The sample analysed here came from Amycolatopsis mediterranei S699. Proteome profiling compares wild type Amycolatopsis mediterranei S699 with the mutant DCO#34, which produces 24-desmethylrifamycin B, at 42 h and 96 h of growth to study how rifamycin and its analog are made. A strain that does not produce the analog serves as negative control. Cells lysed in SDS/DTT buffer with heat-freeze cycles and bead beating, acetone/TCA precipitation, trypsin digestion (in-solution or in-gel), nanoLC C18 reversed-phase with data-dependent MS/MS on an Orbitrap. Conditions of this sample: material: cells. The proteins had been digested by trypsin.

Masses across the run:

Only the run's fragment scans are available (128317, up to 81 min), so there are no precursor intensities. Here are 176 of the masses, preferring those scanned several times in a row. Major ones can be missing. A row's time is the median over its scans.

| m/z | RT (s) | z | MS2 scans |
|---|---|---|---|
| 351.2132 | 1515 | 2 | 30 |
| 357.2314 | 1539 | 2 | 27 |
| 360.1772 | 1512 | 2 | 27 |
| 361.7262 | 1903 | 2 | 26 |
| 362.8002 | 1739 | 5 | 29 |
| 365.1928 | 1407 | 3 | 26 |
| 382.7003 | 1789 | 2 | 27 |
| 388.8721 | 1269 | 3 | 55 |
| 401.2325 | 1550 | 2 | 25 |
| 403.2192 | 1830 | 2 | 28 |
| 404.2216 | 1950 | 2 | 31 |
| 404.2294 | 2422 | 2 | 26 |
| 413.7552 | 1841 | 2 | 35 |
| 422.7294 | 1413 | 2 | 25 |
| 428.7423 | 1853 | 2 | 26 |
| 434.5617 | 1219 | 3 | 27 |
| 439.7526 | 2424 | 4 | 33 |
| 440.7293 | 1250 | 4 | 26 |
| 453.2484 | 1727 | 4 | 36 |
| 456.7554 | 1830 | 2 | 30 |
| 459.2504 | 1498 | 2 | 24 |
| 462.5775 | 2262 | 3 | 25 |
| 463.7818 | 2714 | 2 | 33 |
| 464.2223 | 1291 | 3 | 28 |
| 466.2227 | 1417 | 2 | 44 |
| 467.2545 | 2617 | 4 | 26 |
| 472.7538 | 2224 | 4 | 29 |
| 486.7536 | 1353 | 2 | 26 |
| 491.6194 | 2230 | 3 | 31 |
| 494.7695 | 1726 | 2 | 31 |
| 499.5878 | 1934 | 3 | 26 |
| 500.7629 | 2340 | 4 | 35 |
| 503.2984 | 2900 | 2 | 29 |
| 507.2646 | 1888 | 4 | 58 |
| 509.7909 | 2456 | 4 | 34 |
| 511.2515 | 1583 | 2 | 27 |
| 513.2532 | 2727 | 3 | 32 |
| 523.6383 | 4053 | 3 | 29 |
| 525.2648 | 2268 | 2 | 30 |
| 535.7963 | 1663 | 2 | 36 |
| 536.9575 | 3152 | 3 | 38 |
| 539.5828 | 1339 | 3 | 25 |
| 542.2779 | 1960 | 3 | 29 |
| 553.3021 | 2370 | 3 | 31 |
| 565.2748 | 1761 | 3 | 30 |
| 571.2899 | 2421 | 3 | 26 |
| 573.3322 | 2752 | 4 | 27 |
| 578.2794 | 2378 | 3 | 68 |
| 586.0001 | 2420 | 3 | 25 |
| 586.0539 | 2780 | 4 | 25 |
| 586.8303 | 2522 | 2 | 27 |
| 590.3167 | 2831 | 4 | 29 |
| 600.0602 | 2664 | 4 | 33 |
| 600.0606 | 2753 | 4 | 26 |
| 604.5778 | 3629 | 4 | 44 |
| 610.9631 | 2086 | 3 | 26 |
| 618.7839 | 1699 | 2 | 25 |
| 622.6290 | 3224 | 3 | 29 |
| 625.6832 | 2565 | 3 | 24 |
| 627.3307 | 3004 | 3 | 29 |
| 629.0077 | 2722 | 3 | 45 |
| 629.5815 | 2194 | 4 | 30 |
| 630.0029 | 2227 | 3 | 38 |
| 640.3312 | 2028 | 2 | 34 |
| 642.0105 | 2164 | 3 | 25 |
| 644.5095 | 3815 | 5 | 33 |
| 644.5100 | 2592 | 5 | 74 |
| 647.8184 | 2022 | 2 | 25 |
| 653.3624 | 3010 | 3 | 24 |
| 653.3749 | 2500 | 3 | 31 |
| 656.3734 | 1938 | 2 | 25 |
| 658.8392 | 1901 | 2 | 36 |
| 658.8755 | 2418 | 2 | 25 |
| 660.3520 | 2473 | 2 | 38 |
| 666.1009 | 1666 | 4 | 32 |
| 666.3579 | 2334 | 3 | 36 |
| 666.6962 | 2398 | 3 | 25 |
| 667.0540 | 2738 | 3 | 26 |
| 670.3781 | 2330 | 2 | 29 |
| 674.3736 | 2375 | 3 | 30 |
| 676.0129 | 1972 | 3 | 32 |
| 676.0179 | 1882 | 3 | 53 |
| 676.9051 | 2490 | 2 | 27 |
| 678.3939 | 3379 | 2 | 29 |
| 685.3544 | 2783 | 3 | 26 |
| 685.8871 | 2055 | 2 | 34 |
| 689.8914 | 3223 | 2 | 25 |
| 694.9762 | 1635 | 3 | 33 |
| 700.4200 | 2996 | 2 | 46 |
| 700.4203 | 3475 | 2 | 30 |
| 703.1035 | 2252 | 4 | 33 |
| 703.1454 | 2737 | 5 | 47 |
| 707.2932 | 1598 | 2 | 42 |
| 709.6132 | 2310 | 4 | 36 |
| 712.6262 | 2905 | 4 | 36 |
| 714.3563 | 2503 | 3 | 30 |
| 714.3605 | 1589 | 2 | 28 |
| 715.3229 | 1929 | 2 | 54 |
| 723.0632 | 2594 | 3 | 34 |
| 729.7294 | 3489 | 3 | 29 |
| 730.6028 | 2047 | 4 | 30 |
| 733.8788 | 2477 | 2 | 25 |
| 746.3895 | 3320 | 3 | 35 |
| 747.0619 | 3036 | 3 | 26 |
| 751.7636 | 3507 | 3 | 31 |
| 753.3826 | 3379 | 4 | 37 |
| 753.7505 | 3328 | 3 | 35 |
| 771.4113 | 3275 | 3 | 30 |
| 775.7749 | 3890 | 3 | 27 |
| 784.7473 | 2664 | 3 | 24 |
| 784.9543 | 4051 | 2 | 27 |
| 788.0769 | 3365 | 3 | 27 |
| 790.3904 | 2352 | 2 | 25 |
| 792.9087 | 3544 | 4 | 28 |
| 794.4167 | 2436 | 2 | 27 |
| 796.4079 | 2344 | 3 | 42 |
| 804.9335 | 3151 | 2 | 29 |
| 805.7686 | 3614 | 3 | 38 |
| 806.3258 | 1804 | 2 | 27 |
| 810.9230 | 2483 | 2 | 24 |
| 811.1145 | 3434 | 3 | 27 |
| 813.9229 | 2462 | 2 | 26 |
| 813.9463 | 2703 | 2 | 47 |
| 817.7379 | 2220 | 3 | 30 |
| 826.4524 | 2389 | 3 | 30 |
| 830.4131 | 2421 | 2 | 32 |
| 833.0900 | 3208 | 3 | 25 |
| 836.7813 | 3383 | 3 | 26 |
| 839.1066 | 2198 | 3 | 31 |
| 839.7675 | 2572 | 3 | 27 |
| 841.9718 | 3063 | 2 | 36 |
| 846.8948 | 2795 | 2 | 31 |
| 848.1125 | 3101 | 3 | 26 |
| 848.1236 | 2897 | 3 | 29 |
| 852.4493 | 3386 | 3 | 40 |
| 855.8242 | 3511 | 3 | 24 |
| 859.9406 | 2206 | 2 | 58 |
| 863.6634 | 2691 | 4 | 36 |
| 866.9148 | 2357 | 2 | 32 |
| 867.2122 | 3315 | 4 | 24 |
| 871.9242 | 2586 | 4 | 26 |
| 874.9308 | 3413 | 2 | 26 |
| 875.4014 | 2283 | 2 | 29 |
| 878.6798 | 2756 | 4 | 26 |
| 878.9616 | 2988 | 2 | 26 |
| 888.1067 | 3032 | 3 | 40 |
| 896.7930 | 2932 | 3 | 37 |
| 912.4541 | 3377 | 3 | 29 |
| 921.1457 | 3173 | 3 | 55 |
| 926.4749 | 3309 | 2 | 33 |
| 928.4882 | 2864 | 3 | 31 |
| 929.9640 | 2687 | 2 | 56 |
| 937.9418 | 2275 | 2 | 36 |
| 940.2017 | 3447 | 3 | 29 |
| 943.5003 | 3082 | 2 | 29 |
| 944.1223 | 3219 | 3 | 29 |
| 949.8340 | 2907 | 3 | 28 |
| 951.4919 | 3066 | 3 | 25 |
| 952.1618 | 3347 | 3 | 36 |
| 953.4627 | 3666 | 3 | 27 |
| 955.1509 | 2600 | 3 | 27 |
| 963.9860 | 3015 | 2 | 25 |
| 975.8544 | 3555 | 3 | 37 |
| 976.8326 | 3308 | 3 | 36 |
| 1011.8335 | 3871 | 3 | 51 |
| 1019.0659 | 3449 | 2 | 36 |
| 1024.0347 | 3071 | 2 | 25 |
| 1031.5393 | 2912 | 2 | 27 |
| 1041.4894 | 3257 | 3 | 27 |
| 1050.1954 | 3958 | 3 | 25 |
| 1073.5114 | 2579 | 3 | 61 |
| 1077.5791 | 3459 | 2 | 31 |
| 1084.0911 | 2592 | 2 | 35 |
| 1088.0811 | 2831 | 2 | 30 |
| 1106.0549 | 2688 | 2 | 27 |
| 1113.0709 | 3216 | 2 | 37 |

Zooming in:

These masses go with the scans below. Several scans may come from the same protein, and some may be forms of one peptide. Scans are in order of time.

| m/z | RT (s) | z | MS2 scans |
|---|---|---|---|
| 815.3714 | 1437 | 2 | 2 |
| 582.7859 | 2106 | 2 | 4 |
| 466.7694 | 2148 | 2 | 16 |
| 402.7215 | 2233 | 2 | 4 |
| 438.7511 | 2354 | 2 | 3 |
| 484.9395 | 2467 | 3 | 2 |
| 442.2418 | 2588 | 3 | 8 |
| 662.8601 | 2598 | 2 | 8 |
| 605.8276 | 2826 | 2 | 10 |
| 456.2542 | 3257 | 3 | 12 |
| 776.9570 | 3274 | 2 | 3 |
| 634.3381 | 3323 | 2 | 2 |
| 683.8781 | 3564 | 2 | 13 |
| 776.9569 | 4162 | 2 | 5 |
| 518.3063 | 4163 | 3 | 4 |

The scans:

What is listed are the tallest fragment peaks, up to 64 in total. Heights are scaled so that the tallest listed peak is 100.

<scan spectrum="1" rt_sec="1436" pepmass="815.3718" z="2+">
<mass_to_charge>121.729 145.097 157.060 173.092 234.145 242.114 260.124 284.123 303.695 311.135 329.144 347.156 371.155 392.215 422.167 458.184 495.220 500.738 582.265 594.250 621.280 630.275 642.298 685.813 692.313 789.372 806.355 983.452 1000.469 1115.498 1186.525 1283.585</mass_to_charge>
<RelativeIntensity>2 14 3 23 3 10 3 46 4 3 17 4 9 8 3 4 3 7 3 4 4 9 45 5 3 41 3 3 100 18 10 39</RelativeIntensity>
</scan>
Identified fragments:
| m/z | ion |
|---|---|
| 145.097 | a2 |
| 173.092 | b2 |
| 234.145 | y2 |
| 242.114 | b3-18 |
| 260.124 | b3 |
| 284.123 | int(PAD) |
| 329.144 | b4-18 |
| 347.156 | b4 |
| 371.155 | int(SPAD) |
| 392.215 | y4 |
| 495.220 | int(PADPN) |
| 500.738 | y10^2+ |
| 621.280 | y6 |
| 630.275 | b7 |
| 642.298 | y13^2+ |
| 685.813 | y14^2+ |
| 692.313 | y7 |
| 789.372 | y8 |
| 983.452 | y10-17 |
| 1000.469 | y10 |
| 1115.498 | y11 |
| 1186.525 | y12 |
| 1283.585 | y13 |
Candidate peptides:
1. TASSPADPNPANDSASK | 0.99
From: DUF11 domain-containing protein (RAM_06845, A0A9R0NSK5)

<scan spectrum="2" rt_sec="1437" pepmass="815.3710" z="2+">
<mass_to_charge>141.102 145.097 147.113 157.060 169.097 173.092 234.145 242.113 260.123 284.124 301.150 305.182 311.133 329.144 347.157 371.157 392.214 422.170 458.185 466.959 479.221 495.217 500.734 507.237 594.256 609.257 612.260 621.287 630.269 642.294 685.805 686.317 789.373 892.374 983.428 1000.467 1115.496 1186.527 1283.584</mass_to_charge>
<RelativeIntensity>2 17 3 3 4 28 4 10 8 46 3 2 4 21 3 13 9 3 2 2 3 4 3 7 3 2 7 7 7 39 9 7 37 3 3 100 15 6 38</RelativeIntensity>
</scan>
Same precursor as scan 1 and at about the same time. Recurring here: that scan's y8, y10, y10^2+, y11, y12, y13, y13^2+ and y14^2+.
Identified fragments:
| m/z | ion |
|---|---|
| 141.102 | int(PA-28) |
| 145.097 | a2 |
| 147.113 | y1 |
| 169.097 | int(PA) |
| 173.092 | b2 |
| 234.145 | y2 |
| 242.113 | b3-18 |
| 260.123 | b3 |
| 284.124 | int(PAD) |
| 305.182 | y3 |
| 329.144 | b4-18 |
| 347.157 | b4 |
| 371.157 | int(SPAD) |
| 392.214 | y4 |
| 495.217 | int(PADPN) |
| 500.734 | y10^2+ |
| 507.237 | y5 |
| 612.260 | b7-18 |
| 621.287 | y6 |
| 630.269 | b7 |
| 642.294 | y13^2+ |
| 685.805 | y14^2+ |
| 789.373 | y8 |
| 983.428 | y10-17 |
| 1000.467 | y10 |
| 1115.496 | y11 |
| 1186.527 | y12 |
| 1283.584 | y13 |
Candidate peptides:
1. TASSPADPNPANDSASK | 0.99
From: DUF11 domain-containing protein (RAM_06845, A0A9R0NSK5)

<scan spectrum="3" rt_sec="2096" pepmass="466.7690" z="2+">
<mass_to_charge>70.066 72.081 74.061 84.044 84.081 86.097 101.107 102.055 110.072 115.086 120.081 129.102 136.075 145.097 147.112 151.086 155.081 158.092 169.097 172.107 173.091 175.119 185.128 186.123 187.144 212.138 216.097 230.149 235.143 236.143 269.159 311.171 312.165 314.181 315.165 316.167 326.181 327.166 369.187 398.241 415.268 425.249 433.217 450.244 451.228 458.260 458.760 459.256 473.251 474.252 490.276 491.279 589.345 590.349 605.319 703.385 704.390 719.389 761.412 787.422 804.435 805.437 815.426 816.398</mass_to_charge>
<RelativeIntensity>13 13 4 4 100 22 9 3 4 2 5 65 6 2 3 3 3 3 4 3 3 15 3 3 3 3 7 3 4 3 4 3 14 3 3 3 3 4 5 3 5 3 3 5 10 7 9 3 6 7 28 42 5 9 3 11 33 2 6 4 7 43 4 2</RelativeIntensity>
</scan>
Identified fragments:
| m/z | ion |
|---|---|
| 70.066 | imm(P) |
| 72.081 | imm(V) |
| 74.061 | imm(T) |
| 84.081 | imm(K-17) |
| 101.107 | a1 |
| 120.081 | imm(F) |
| 158.092 | y1-17 |
| 175.119 | y1 |
| 212.138 | b2-18 |
| 230.149 | b2 |
| 311.171 | int(NVP) |
| 315.165 | int(TNV) |
| 316.167 | int(PAF) |
| 326.181 | b3-18 |
| 327.166 | b3-17 |
| 425.249 | b4-18 |
| 458.260 | precursor-17^2+ |
| 473.251 | y4-17 |
| 490.276 | y4 |
| 589.345 | y5 |
| 703.385 | y6 |
| 804.435 | y7 |
Candidate peptides:
1. KTNVPAFR | 0.99
From: DNA-binding protein HU-beta (RAM_08640, A0A9R0NT60)

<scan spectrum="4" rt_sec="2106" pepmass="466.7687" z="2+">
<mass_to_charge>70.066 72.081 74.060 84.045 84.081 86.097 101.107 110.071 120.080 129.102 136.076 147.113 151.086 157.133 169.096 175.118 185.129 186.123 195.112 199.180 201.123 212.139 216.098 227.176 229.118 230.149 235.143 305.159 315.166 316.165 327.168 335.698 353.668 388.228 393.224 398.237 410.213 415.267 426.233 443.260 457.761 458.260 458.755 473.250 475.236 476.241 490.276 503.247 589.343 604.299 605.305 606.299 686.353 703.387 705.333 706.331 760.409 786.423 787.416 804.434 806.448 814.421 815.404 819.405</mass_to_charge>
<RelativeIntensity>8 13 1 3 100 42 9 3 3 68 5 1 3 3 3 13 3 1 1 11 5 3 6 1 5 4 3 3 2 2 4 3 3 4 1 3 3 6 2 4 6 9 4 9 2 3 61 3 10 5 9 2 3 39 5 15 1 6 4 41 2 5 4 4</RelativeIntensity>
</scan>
The same precursor as scan 3 and at about the same time. The peaks in common include that scan's b2, y1, y4, y5, y6 and y7.
Identified fragments:
| m/z | ion |
|---|---|
| 70.066 | imm(P) |
| 72.081 | imm(V) |
| 74.060 | imm(T) |
| 84.081 | imm(K-17) |
| 101.107 | a1 |
| 120.080 | imm(F) |
| 169.096 | int(PA) |
| 175.118 | y1 |
| 212.139 | b2-18 |
| 216.098 | int(TN) |
| 230.149 | b2 |
| 305.159 | y2-17 |
| 315.166 | int(TNV) |
| 316.165 | int(PAF) |
| 327.168 | b3-17 |
| 393.224 | y3 |
| 415.267 | a4 |
| 426.233 | b4-17 |
| 443.260 | b4 |
| 457.761 | precursor-18^2+ |
| 473.250 | y4-17 |
| 490.276 | y4 |
| 589.343 | y5 |
| 703.387 | y6 |
| 786.423 | y7-18 |
| 804.434 | y7 |
Candidate peptides:
1. KTNVPAFR | 0.99
From: DNA-binding protein HU-beta (RAM_08640, A0A9R0NT60)

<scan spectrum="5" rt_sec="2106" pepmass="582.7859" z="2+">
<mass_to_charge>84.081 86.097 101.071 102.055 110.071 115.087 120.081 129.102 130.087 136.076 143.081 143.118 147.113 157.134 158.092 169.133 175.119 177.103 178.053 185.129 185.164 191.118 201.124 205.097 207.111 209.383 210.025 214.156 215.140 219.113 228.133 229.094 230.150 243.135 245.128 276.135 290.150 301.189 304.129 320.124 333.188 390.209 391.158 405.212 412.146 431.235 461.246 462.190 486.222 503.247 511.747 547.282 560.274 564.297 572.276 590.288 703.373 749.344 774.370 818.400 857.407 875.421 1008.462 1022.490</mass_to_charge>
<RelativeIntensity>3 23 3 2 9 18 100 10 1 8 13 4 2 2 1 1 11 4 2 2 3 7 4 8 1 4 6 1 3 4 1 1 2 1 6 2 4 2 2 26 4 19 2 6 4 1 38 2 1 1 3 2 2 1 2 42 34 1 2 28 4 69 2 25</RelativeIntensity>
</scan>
Identified fragments:
| m/z | ion |
|---|---|
| 86.097 | imm(L/I) |
| 102.055 | imm(E) |
| 115.087 | a2 |
| 120.081 | imm(F) |
| 143.081 | b2 |
| 158.092 | y1-17 |
| 175.119 | y1 |
| 177.103 | int(FG-28) |
| 191.118 | int(AF-28) |
| 205.097 | int(FG) |
| 215.140 | int(LE-28) |
| 219.113 | int(AF) |
| 243.135 | int(LE) |
| 276.135 | int(AFG) |
| 290.150 | b3 |
| 320.124 | int(FGD) |
| 333.188 | y3 |
| 390.209 | y4 |
| 391.158 | int(AFGD) |
| 461.246 | y5 |
| 511.747 | y10^2+ |
| 572.276 | y6-18 |
| 590.288 | y6 |
| 703.373 | y7 |
| 818.400 | y8 |
| 857.407 | y9-18 |
| 875.421 | y9 |
| 1022.490 | y10 |
Candidate peptides:
1. AAFGDLEAGGTR | 0.99
From: DUF11 domain-containing protein (RAM_06845, A0A9R0NSK5)

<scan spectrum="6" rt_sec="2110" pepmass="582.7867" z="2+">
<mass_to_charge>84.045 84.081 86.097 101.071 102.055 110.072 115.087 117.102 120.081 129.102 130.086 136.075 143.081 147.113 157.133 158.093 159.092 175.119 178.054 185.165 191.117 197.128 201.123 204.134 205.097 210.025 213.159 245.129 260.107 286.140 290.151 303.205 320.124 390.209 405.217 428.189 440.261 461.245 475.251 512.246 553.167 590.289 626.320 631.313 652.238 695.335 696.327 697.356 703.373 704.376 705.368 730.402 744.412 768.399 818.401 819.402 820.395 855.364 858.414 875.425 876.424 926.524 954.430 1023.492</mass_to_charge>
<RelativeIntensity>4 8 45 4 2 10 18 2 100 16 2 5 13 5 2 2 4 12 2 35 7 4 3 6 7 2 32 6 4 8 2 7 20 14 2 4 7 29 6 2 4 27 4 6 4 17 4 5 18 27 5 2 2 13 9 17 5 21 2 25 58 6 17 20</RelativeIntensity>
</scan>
Same precursor as scan 5 and at about the same time. Recurring here: scan 5's b3, y1, y4, y5, y6, y7, y8 and y9.
Identified fragments:
| m/z | ion |
|---|---|
| 84.045 | imm(E-18) |
| 86.097 | imm(L/I) |
| 102.055 | imm(E) |
| 115.087 | a2 |
| 120.081 | imm(F) |
| 143.081 | b2 |
| 158.093 | y1-17 |
| 175.119 | y1 |
| 205.097 | int(FG) |
| 286.140 | int(GDL) |
| 290.151 | b3 |
| 320.124 | int(FGD) |
| 390.209 | y4 |
| 461.245 | y5 |
| 590.289 | y6 |
| 703.373 | y7 |
| 818.401 | y8 |
| 875.425 | y9 |
Candidate peptides:
1. AAFGDLEAGGTR | 0.99
From: DUF11 domain-containing protein (RAM_06845, A0A9R0NSK5)

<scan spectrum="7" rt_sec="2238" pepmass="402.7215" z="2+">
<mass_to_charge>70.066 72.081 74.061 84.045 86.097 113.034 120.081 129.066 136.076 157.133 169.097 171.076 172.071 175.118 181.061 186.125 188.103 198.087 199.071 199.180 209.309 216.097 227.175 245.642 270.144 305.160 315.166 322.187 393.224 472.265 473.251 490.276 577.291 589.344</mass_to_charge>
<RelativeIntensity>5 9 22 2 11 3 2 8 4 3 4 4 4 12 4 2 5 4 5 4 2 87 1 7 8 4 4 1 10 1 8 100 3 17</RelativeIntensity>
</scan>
Relative to scan 4, this peptide measures about 128.09 Da lighter. The peaks in common include scan 4's y1, y3, y4 and y5. Moved by the same mass: scan 4's b4 to 315.166 (b3 here).
Identified fragments:
| m/z | ion |
|---|---|
| 70.066 | imm(P) |
| 72.081 | imm(V) |
| 74.061 | a1 |
| 120.081 | imm(F) |
| 169.097 | int(PA) |
| 175.118 | y1 |
| 188.103 | a2 |
| 198.087 | b2-18 |
| 199.071 | b2-17 |
| 216.097 | b2 |
| 245.642 | y4^2+ |
| 305.160 | y2-17 |
| 315.166 | b3 |
| 322.187 | y2 |
| 393.224 | y3 |
| 472.265 | y4-18 |
| 473.251 | y4-17 |
| 490.276 | y4 |
| 589.344 | y5 |
Candidate peptides:
1. TNVPAFR | 0.99
From: DNA-binding protein HU-beta (RAM_08640, A0A9R0NT60)

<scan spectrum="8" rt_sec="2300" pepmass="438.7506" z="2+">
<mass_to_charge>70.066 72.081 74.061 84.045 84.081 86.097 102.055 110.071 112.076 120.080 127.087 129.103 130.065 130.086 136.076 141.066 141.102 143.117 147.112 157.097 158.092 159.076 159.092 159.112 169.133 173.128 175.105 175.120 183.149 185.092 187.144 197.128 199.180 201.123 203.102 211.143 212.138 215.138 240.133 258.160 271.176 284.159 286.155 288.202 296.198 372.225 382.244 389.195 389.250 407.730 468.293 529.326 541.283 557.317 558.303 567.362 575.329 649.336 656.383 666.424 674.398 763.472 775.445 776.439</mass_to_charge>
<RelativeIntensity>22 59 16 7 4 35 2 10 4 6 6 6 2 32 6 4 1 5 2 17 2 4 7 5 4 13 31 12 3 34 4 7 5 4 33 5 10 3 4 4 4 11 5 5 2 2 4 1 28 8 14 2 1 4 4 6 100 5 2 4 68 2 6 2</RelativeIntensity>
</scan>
Identified fragments:
| m/z | ion |
|---|---|
| 72.081 | imm(V) |
| 74.061 | a1 |
| 86.097 | imm(L/I) |
| 158.092 | y1-17 |
| 159.092 | imm(W) |
| 173.128 | int(TV-28) |
| 175.105 | a2 |
| 175.120 | y1 |
| 185.092 | b2-18 |
| 187.144 | int(TL-28) |
| 197.128 | int(TL-18) |
| 201.123 | int(TV) |
| 203.102 | b2 |
| 215.138 | int(TL) |
| 258.160 | int(VW-28) |
| 271.176 | y2-17 |
| 284.159 | b3-18 |
| 286.155 | int(VW) |
| 288.202 | y2 |
| 372.225 | y3-17 |
| 389.250 | y3 |
| 557.317 | y4-18 |
| 558.303 | y4-17 |
| 575.329 | y4 |
| 656.383 | y5-18 |
| 674.398 | y5 |
| 775.445 | y6 |
Candidate peptides:
1. TTVWTLR | 0.99
From: DUF11 domain-containing protein (RAM_06845, A0A9R0NSK5)

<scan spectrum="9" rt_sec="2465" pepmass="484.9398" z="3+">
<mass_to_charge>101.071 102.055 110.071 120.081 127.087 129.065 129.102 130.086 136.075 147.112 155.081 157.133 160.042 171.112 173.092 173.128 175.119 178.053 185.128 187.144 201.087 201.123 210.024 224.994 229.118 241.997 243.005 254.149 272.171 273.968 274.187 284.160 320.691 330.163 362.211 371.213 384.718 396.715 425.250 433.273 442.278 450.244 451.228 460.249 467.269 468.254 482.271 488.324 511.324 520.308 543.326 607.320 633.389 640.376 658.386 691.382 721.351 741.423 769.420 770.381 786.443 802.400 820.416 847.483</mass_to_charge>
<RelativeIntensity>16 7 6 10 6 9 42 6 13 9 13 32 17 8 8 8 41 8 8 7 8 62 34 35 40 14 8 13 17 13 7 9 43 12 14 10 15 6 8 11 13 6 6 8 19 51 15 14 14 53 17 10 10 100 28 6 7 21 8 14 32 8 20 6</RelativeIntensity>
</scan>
Identified fragments:
| m/z | ion |
|---|---|
| 101.071 | a2 |
| 120.081 | imm(F) |
| 129.065 | b2 |
| 129.102 | y1-18 |
| 130.086 | y1-17 |
| 147.112 | y1 |
| 433.273 | y4 |
| 520.308 | y5 |
| 633.389 | y6 |
| 691.382 | y13^2+ |
| 721.351 | b7 |
| 802.400 | b8-18 |
| 820.416 | b8 |
| 847.483 | y8 |
Candidate peptides:
1. AGTTFKDVISGTKK | 0.90
From: DNA-binding protein HU-beta (RAM_08640, A0A9R0NT60)

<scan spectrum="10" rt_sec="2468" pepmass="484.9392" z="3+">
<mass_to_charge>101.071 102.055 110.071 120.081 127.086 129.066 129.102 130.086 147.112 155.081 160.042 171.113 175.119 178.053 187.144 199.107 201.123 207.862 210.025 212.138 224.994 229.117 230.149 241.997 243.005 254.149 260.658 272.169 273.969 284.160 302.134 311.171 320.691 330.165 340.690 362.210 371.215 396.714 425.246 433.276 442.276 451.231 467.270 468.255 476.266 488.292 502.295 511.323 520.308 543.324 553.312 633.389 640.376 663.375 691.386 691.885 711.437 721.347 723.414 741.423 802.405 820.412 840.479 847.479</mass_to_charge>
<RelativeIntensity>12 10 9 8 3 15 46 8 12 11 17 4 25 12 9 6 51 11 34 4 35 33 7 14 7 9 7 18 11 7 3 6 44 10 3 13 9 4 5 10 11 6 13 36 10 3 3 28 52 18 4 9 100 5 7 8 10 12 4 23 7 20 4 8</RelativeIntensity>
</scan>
The same precursor as scan 9 and at about the same time. Recurring here: scan 9's b7, b8, y1, y4, y5, y6, y8 and y13^2+.
Identified fragments:
| m/z | ion |
|---|---|
| 101.071 | a2 |
| 120.081 | imm(F) |
| 129.066 | b2 |
| 129.102 | y1-18 |
| 130.086 | y1-17 |
| 147.112 | y1 |
| 260.658 | y5^2+ |
| 433.276 | y4 |
| 488.292 | y9^2+ |
| 502.295 | y5-18 |
| 520.308 | y5 |
| 553.312 | y10-17^2+ |
| 633.389 | y6 |
| 691.386 | y13^2+ |
| 691.885 | y13^2+ 13C |
| 721.347 | b7 |
| 802.405 | b8-18 |
| 820.412 | b8 |
| 847.479 | y8 |
Candidate peptides:
1. AGTTFKDVISGTKK | 0.99
From: DNA-binding protein HU-beta (RAM_08640, A0A9R0NT60)

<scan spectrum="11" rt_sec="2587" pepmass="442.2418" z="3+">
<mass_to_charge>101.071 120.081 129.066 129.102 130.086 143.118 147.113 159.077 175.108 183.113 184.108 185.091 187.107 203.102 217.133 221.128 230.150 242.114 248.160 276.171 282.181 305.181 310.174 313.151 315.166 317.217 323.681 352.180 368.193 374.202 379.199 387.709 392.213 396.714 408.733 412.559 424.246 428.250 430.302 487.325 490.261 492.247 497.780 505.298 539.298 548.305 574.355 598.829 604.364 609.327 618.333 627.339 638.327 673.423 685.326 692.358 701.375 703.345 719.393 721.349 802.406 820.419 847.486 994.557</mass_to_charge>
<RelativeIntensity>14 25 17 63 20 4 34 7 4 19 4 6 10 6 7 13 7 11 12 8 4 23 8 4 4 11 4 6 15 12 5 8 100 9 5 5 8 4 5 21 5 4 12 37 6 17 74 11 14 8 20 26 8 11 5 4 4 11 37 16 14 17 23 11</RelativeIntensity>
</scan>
Relative to scan 10, this peptide measures about 128.09 Da lighter. The peaks in common include scan 10's b2, b7, b8 and y1. Moved by the same mass, divided by the ion's charge: that scan's y4 to 305.181 (y3 here), y5 to 392.213 (y4 here), y6 to 505.298 (y5 here), y8 to 719.393 (y7 here), y9^2+ to 424.246 (y8^2+ here).
Identified fragments:
| m/z | ion |
|---|---|
| 101.071 | a2 |
| 120.081 | imm(F) |
| 129.066 | b2 |
| 129.102 | y1-18 |
| 130.086 | y1-17 |
| 147.113 | y1 |
| 159.077 | int(GT) |
| 175.108 | int(TT-28) |
| 185.091 | int(TT-18) |
| 203.102 | int(TT) |
| 230.150 | y2-18 |
| 248.160 | y2 |
| 276.171 | int(FK) |
| 305.181 | y3 |
| 313.151 | b4-18 |
| 374.202 | y4-18 |
| 392.213 | y4 |
| 424.246 | y8^2+ |
| 490.261 | int(FKDV) |
| 492.247 | int(TFKD) |
| 497.780 | y9^2+ |
| 505.298 | y5 |
| 539.298 | y10-18^2+ |
| 548.305 | y10^2+ |
| 598.829 | y11^2+ |
| 604.364 | y6 |
| 618.333 | y12-18^2+ |
| 627.339 | y12^2+ |
| 701.375 | y7-18 |
| 703.345 | b7-18 |
| 719.393 | y7 |
| 721.349 | b7 |
| 802.406 | b8-18 |
| 820.419 | b8 |
| 847.486 | y8 |
| 994.557 | y9 |
Candidate peptides:
1. AGTTFKDVISGTK | 0.99
From: DNA-binding protein HU-beta (RAM_08640, A0A9R0NT60)

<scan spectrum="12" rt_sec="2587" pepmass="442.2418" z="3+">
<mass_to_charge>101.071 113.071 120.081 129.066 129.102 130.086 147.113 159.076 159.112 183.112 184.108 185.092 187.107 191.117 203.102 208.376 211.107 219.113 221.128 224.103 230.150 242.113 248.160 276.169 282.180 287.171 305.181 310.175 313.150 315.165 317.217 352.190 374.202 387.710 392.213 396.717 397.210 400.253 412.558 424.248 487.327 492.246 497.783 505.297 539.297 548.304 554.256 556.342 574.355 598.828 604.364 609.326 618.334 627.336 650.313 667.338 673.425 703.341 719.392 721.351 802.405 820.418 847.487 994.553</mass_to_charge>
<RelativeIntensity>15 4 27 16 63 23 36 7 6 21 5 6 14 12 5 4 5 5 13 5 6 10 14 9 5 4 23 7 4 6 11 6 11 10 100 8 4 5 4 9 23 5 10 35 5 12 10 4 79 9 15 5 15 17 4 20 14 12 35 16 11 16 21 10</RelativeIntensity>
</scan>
Same precursor as scan 11 and at about the same time. The peaks in common include scan 11's y7, y8, y8^2+, y9, y9^2+, y10^2+, y11^2+ and y12^2+.
Identified fragments:
| m/z | ion |
|---|---|
| 101.071 | a2 |
| 120.081 | imm(F) |
| 129.066 | b2 |
| 129.102 | y1-18 |
| 130.086 | y1-17 |
| 147.113 | y1 |
| 159.076 | int(GT) |
| 185.092 | int(TT-18) |
| 203.102 | int(TT) |
| 230.150 | y2-18 |
| 248.160 | y2 |
| 276.169 | int(FK) |
| 287.171 | y3-18 |
| 305.181 | y3 |
| 313.150 | b4-18 |
| 374.202 | y4-18 |
| 392.213 | y4 |
| 424.248 | y8^2+ |
| 492.246 | int(TFKD) |
| 497.783 | y9^2+ |
| 505.297 | y5 |
| 539.297 | y10-18^2+ |
| 548.304 | y10^2+ |
| 598.828 | y11^2+ |
| 604.364 | y6 |
| 618.334 | y12-18^2+ |
| 627.336 | y12^2+ |
| 703.341 | b7-18 |
| 719.392 | y7 |
| 721.351 | b7 |
| 802.405 | b8-18 |
| 820.418 | b8 |
| 847.487 | y8 |
| 994.553 | y9 |
Candidate peptides:
1. AGTTFKDVISGTK | 0.99
From: DNA-binding protein HU-beta (RAM_08640, A0A9R0NT60)

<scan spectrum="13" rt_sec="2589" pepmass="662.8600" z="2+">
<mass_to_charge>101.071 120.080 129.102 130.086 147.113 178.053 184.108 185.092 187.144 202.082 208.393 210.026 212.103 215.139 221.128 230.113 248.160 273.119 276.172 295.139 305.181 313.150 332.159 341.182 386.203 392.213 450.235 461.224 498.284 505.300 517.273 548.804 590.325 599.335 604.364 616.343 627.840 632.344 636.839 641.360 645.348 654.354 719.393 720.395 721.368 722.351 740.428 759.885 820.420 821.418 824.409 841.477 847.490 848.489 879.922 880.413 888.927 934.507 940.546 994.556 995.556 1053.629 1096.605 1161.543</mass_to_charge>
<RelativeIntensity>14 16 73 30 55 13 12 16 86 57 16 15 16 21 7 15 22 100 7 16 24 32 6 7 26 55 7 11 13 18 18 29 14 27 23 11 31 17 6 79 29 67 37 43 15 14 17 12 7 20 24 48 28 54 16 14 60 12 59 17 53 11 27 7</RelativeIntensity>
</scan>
The same neutral mass as scan 11, at another charge and at about the same time. Recurring here: that scan's y2, y3, y4, y5, y6, y7, y8 and y9.
Identified fragments:
| m/z | ion |
|---|---|
| 101.071 | a2 |
| 120.080 | imm(F) |
| 129.102 | y1-18 |
| 130.086 | y1-17 |
| 147.113 | y1 |
| 212.103 | b3-18 |
| 230.113 | b3 |
| 248.160 | y2 |
| 305.181 | y3 |
| 313.150 | b4-18 |
| 392.213 | y4 |
| 505.300 | y5 |
| 604.364 | y6 |
| 719.393 | y7 |
| 820.420 | b8 |
| 847.490 | y8 |
| 994.556 | y9 |
Candidate peptides:
1. AGTTFKDVISGTK | 0.99
From: DNA-binding protein HU-beta (RAM_08640, A0A9R0NT60)

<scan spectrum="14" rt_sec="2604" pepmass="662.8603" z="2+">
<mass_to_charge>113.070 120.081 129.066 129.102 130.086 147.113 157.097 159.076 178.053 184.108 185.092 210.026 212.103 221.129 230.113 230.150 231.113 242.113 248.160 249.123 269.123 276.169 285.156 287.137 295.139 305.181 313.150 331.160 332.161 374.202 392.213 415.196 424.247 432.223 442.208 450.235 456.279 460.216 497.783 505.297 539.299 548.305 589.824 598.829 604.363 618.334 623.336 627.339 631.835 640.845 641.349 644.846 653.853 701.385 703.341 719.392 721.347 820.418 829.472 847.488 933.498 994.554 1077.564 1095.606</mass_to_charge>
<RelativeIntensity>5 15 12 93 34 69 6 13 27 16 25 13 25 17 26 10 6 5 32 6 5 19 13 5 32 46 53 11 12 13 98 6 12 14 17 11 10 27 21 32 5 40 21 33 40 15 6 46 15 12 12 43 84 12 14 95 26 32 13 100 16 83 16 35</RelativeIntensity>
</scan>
The same precursor as scan 13 and at about the same time. The peaks in common include that scan's y2, y3, y4, y5, y6, y7, y8 and y9.
Identified fragments:
| m/z | ion |
|---|---|
| 120.081 | imm(F) |
| 129.066 | b2 |
| 129.102 | y1-18 |
| 130.086 | y1-17 |
| 147.113 | y1 |
| 159.076 | int(GT) |
| 212.103 | b3-18 |
| 221.129 | int(TF-28) |
| 230.113 | b3 |
| 230.150 | y2-18 |
| 231.113 | int(TF-18) |
| 248.160 | y2 |
| 249.123 | int(TF) |
| 276.169 | int(FK) |
| 305.181 | y3 |
| 313.150 | b4-18 |
| 331.160 | b4 |
| 374.202 | y4-18 |
| 392.213 | y4 |
| 424.247 | y8^2+ |
| 456.279 | int(KDVI) |
| 460.216 | b5-18 |
| 497.783 | y9^2+ |
| 505.297 | y5 |
| 539.299 | y10-18^2+ |
| 548.305 | y10^2+ |
| 589.824 | y11-18^2+ |
| 598.829 | y11^2+ |
| 604.363 | y6 |
| 618.334 | y12-18^2+ |
| 627.339 | y12^2+ |
| 653.853 | precursor-18^2+ |
| 701.385 | y7-18 |
| 703.341 | b7-18 |
| 719.392 | y7 |
| 721.347 | b7 |
| 820.418 | b8 |
| 829.472 | y8-18 |
| 847.488 | y8 |
| 933.498 | b9 |
| 994.554 | y9 |
| 1077.564 | b11 |
| 1095.606 | y10 |
Candidate peptides:
1. AGTTFKDVISGTK | 0.99
From: DNA-binding protein HU-beta (RAM_08640, A0A9R0NT60)

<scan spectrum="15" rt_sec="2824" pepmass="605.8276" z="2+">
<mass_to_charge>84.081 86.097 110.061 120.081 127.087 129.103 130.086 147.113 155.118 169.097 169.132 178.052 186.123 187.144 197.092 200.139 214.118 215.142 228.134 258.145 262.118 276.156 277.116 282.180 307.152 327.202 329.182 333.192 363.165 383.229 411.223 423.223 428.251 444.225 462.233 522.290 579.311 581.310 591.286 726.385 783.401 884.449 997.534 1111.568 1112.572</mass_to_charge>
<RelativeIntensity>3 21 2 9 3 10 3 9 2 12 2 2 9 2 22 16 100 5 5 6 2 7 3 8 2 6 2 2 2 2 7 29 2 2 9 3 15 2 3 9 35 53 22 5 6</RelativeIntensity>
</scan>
Identified fragments:
| m/z | ion |
|---|---|
| 84.081 | imm(K-17) |
| 86.097 | imm(L/I) |
| 120.081 | imm(F) |
| 129.103 | y1-18 |
| 130.086 | y1-17 |
| 147.113 | y1 |
| 186.123 | a2 |
| 197.092 | b2-17 |
| 200.139 | int(NI-28) |
| 214.118 | b2 |
| 228.134 | int(NI) |
| 258.145 | y2-18 |
| 262.118 | int(GFG) |
| 276.156 | y2 |
| 277.116 | int(FE) |
| 327.202 | b3 |
| 329.182 | int(NIT) |
| 363.165 | int(TGFG) |
| 411.223 | b4-17 |
| 423.223 | y3 |
| 428.251 | b4 |
| 522.290 | y4 |
| 579.311 | y5 |
| 726.385 | y6 |
| 783.401 | y7 |
| 884.449 | y8 |
| 997.534 | y9 |
| 1111.568 | y10 |
| 1112.572 | y10 13C |
Candidate peptides:
1. VNITGFGVFEK | 0.99
From: DNA-binding protein HU-beta (RAM_08640, A0A9R0NT60)

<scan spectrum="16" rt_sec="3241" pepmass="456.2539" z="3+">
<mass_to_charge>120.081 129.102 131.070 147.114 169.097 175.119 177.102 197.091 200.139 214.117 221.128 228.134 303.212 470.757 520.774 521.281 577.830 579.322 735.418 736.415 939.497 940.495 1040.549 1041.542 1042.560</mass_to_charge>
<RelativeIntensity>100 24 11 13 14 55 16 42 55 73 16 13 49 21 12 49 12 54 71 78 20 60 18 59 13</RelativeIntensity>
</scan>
Against scan 15, this peptide measures about 156.10 Da heavier. The peaks in common include that scan's b2. Moved by the same mass: that scan's y1 to 303.212 (y2 here), y3 to 579.322 (y4 here), y5 to 735.418 (y6 here), y7 to 939.497 (y8 here), y8 to 1040.549 (y9 here).
Identified fragments:
| m/z | ion |
|---|---|
| 120.081 | imm(F) |
| 175.119 | y1 |
| 197.091 | b2-17 |
| 200.139 | int(NI-28) |
| 214.117 | b2 |
| 228.134 | int(NI) |
| 303.212 | y2 |
| 520.774 | y9^2+ |
| 579.322 | y4 |
| 735.418 | y6 |
| 939.497 | y8 |
| 1040.549 | y9 |
Candidate peptides:
1. VNITGFGVFEKR | 0.99
From: DNA-binding protein HU-beta (RAM_08640, A0A9R0NT60)

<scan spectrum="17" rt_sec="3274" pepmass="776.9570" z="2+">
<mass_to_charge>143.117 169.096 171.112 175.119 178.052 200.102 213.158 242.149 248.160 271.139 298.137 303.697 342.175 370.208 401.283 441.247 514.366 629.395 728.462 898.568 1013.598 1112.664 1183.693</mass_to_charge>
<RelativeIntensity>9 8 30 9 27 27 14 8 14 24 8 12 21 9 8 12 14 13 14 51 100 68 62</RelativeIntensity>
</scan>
Identified fragments:
| m/z | ion |
|---|---|
| 143.117 | a2 |
| 171.112 | b2 |
| 175.119 | y1 |
| 200.102 | int(AQ) |
| 213.158 | int(LV) |
| 242.149 | b3 |
| 271.139 | int(AAQ) |
| 342.175 | int(AAQA) |
| 370.208 | b4 |
| 401.283 | y3 |
| 441.247 | b5 |
| 514.366 | y4 |
| 629.395 | y5 |
| 728.462 | y6 |
| 898.568 | y8 |
| 1013.598 | y9 |
| 1112.664 | y10 |
| 1183.693 | y11 |
Candidate peptides:
1. VAAQAVDGLVDIIIR | 0.99
From: DNA-binding protein HU-beta (RAM_08640, A0A9R0NT60)

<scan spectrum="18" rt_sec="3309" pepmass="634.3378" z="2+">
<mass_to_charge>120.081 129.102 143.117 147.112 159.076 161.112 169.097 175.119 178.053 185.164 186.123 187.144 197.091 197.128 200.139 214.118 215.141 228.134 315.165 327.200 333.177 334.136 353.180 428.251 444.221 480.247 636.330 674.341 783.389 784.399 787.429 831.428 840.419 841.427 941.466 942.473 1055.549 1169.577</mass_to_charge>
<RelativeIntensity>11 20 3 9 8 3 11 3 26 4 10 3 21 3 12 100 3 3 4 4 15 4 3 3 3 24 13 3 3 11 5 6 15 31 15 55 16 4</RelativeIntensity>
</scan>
Against scan 15, the neutral mass is about 57.02 Da heavier. The peaks in common include that scan's b2, b3, b4 and y1. Shifted by that mass: that scan's y2 to 333.177, y3 to 480.247, y5 to 636.330, y6 to 783.389, y7 to 840.419.
Identified fragments:
| m/z | ion |
|---|---|
| 120.081 | imm(F) |
| 129.102 | y1-18 |
| 147.112 | y1 |
| 159.076 | int(TG) |
| 186.123 | a2 |
| 197.091 | b2-17 |
| 200.139 | int(NI-28) |
| 214.118 | b2 |
| 228.134 | int(NI) |
| 315.165 | y2-18 |
| 327.200 | b3 |
| 333.177 | y2 |
| 334.136 | int(FE[+57.0215]) |
| 428.251 | b4 |
| 480.247 | y3 |
| 636.330 | y5 |
| 783.389 | y6 |
| 840.419 | y7 |
| 941.466 | y8 |
Candidate peptides:
1. VNITGFGVFE[+57.0215]K | 0.90
From: DNA-binding protein HU-beta (RAM_08640, A0A9R0NT60)

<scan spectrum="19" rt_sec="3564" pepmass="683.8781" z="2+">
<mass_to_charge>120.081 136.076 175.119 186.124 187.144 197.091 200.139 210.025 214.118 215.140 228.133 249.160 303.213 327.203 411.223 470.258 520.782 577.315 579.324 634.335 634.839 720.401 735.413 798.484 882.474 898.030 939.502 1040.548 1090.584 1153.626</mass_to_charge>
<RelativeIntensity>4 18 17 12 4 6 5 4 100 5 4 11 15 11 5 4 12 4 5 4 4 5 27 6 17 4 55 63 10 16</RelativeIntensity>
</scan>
Same neutral mass as scan 16, at another charge, but 5 min later. Shared peaks include scan 16's b2, y1, y2, y4, y6, y8, y9 and y9^2+.
Identified fragments:
| m/z | ion |
|---|---|
| 120.081 | imm(F) |
| 175.119 | y1 |
| 186.124 | a2 |
| 187.144 | int(IT-28) |
| 197.091 | b2-17 |
| 200.139 | int(NI-28) |
| 214.118 | b2 |
| 215.140 | int(IT) |
| 228.133 | int(NI) |
| 303.213 | y2 |
| 327.203 | b3 |
| 411.223 | b4-17 |
| 470.258 | y8^2+ |
| 520.782 | y9^2+ |
| 577.315 | y10^2+ |
| 579.324 | y4 |
| 634.335 | y11^2+ |
| 634.839 | y11^2+ 13C |
| 735.413 | y6 |
| 882.474 | y7 |
| 939.502 | y8 |
| 1040.548 | y9 |
| 1153.626 | y10 |
Candidate peptides:
1. VNITGFGVFEKR | 0.99
From: DNA-binding protein HU-beta (RAM_08640, A0A9R0NT60)

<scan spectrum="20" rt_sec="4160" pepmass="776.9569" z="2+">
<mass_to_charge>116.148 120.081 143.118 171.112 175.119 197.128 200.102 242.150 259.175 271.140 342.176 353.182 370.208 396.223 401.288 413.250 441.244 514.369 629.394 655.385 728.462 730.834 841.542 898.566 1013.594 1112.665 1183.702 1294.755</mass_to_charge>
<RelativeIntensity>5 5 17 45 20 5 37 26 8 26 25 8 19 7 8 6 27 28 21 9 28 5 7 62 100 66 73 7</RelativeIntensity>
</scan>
The same precursor as scan 17, but 15 min later. The peaks in common include that scan's y3, y4, y5, y6, y8, y9, y10 and y11.
Identified fragments:
| m/z | ion |
|---|---|
| 143.118 | a2 |
| 171.112 | b2 |
| 175.119 | y1 |
| 200.102 | int(AQ) |
| 242.150 | b3 |
| 271.140 | int(AAQ) |
| 342.176 | int(AAQA) |
| 353.182 | b4-17 |
| 370.208 | b4 |
| 401.288 | y3 |
| 413.250 | a5 |
| 441.244 | b5 |
| 514.369 | y4 |
| 629.394 | y5 |
| 728.462 | y6 |
| 841.542 | y7 |
| 898.566 | y8 |
| 1013.594 | y9 |
| 1112.665 | y10 |
| 1183.702 | y11 |
Candidate peptides:
1. VAAQAVDGLVDIIIR | 0.99
From: DNA-binding protein HU-beta (RAM_08640, A0A9R0NT60)

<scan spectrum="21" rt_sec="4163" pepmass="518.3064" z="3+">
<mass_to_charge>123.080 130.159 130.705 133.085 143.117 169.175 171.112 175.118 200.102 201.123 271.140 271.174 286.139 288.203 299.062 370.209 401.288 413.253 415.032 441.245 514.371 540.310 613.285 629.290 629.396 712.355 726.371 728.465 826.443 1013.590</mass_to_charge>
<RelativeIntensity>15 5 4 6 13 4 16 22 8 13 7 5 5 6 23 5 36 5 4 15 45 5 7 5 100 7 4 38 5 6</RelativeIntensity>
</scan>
Same neutral mass as scan 20, in a different charge state and at about the same time. Shared peaks include that scan's b4, b5, y1, y3, y4, y5, y6 and y9.
Identified fragments:
| m/z | ion |
|---|---|
| 143.117 | a2 |
| 171.112 | b2 |
| 175.118 | y1 |
| 200.102 | int(AQ) |
| 271.140 | int(AAQ) |
| 271.174 | y2-17 |
| 286.139 | int(AVD) |
| 288.203 | y2 |
| 370.209 | b4 |
| 401.288 | y3 |
| 413.253 | a5 |
| 441.245 | b5 |
| 514.371 | y4 |
| 540.310 | b6 |
| 629.396 | y5 |
| 712.355 | b8 |
| 728.465 | y6 |
| 1013.590 | y9 |
Candidate peptides:
1. VAAQAVDGLVDIIIR | 0.99
From: DNA-binding protein HU-beta (RAM_08640, A0A9R0NT60)

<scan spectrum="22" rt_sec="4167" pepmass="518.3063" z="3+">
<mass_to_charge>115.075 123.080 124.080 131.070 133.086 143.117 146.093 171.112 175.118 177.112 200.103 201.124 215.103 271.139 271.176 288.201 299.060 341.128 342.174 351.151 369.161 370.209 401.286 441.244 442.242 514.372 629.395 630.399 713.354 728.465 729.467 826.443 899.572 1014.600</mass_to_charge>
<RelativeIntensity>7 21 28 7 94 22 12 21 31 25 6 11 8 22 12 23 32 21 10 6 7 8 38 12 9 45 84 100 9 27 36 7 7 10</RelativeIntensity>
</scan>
The same precursor as scan 21 and at about the same time. Recurring here: scan 21's b4, b5, y1, y2, y3, y4, y5 and y6.
Identified fragments:
| m/z | ion |
|---|---|
| 143.117 | a2 |
| 171.112 | b2 |
| 175.118 | y1 |
| 271.139 | int(AAQ) |
| 271.176 | y2-17 |
| 288.201 | y2 |
| 342.174 | int(AAQA) |
| 370.209 | b4 |
| 401.286 | y3 |
| 441.244 | b5 |
| 514.372 | y4 |
| 629.395 | y5 |
| 728.465 | y6 |
Candidate peptides:
1. VAAQAVDGLVDIIIR | 0.99
From: DNA-binding protein HU-beta (RAM_08640, A0A9R0NT60)

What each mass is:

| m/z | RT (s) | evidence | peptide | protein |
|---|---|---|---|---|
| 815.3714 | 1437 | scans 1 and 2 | TASSPADPNPANDSASK | DUF11 domain-containing protein (A0A9R0NSK5) |
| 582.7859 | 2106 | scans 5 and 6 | AAFGDLEAGGTR | DUF11 domain-containing protein (A0A9R0NSK5) |
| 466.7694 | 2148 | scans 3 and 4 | KTNVPAFR | DNA-binding protein HU-beta (A0A9R0NT60) |
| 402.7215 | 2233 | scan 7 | TNVPAFR | DNA-binding protein HU-beta (A0A9R0NT60) |
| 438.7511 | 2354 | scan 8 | TTVWTLR | DUF11 domain-containing protein (A0A9R0NSK5) |
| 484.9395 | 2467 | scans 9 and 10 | AGTTFKDVISGTKK | DNA-binding protein HU-beta (A0A9R0NT60) |
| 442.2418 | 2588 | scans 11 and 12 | AGTTFKDVISGTK | DNA-binding protein HU-beta (A0A9R0NT60) |
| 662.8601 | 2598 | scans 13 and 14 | AGTTFKDVISGTK | DNA-binding protein HU-beta (A0A9R0NT60) |
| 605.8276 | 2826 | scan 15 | VNITGFGVFEK | DNA-binding protein HU-beta (A0A9R0NT60) |
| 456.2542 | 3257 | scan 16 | VNITGFGVFEKR | DNA-binding protein HU-beta (A0A9R0NT60) |
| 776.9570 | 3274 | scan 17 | VAAQAVDGLVDIIIR | DNA-binding protein HU-beta (A0A9R0NT60) |
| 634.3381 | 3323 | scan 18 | VNITGFGVFE[+57.0215]K | DNA-binding protein HU-beta (A0A9R0NT60) |
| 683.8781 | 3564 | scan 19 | VNITGFGVFEKR | DNA-binding protein HU-beta (A0A9R0NT60) |
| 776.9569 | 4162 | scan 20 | VAAQAVDGLVDIIIR | DNA-binding protein HU-beta (A0A9R0NT60) |
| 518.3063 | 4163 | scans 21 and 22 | VAAQAVDGLVDIIIR | DNA-binding protein HU-beta (A0A9R0NT60) |

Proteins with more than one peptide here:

- Scans 1, 2, 5, 6 and 8: 3 peptides of DUF11 domain-containing protein (RAM_06845, A0A9R0NSK5). These scans cover residues 91-109 and 247-263 of its 275 residues.
- Scans 3, 4, 7, 9, 10, 11, 12, 13, 14, 15, 16, 17, 18, 19, 20, 21 and 22: 7 peptides of DNA-binding protein HU-beta (RAM_08640, A0A9R0NT60). These scans cover residues 21-35, 43-54 and 74-95 of its 225 residues.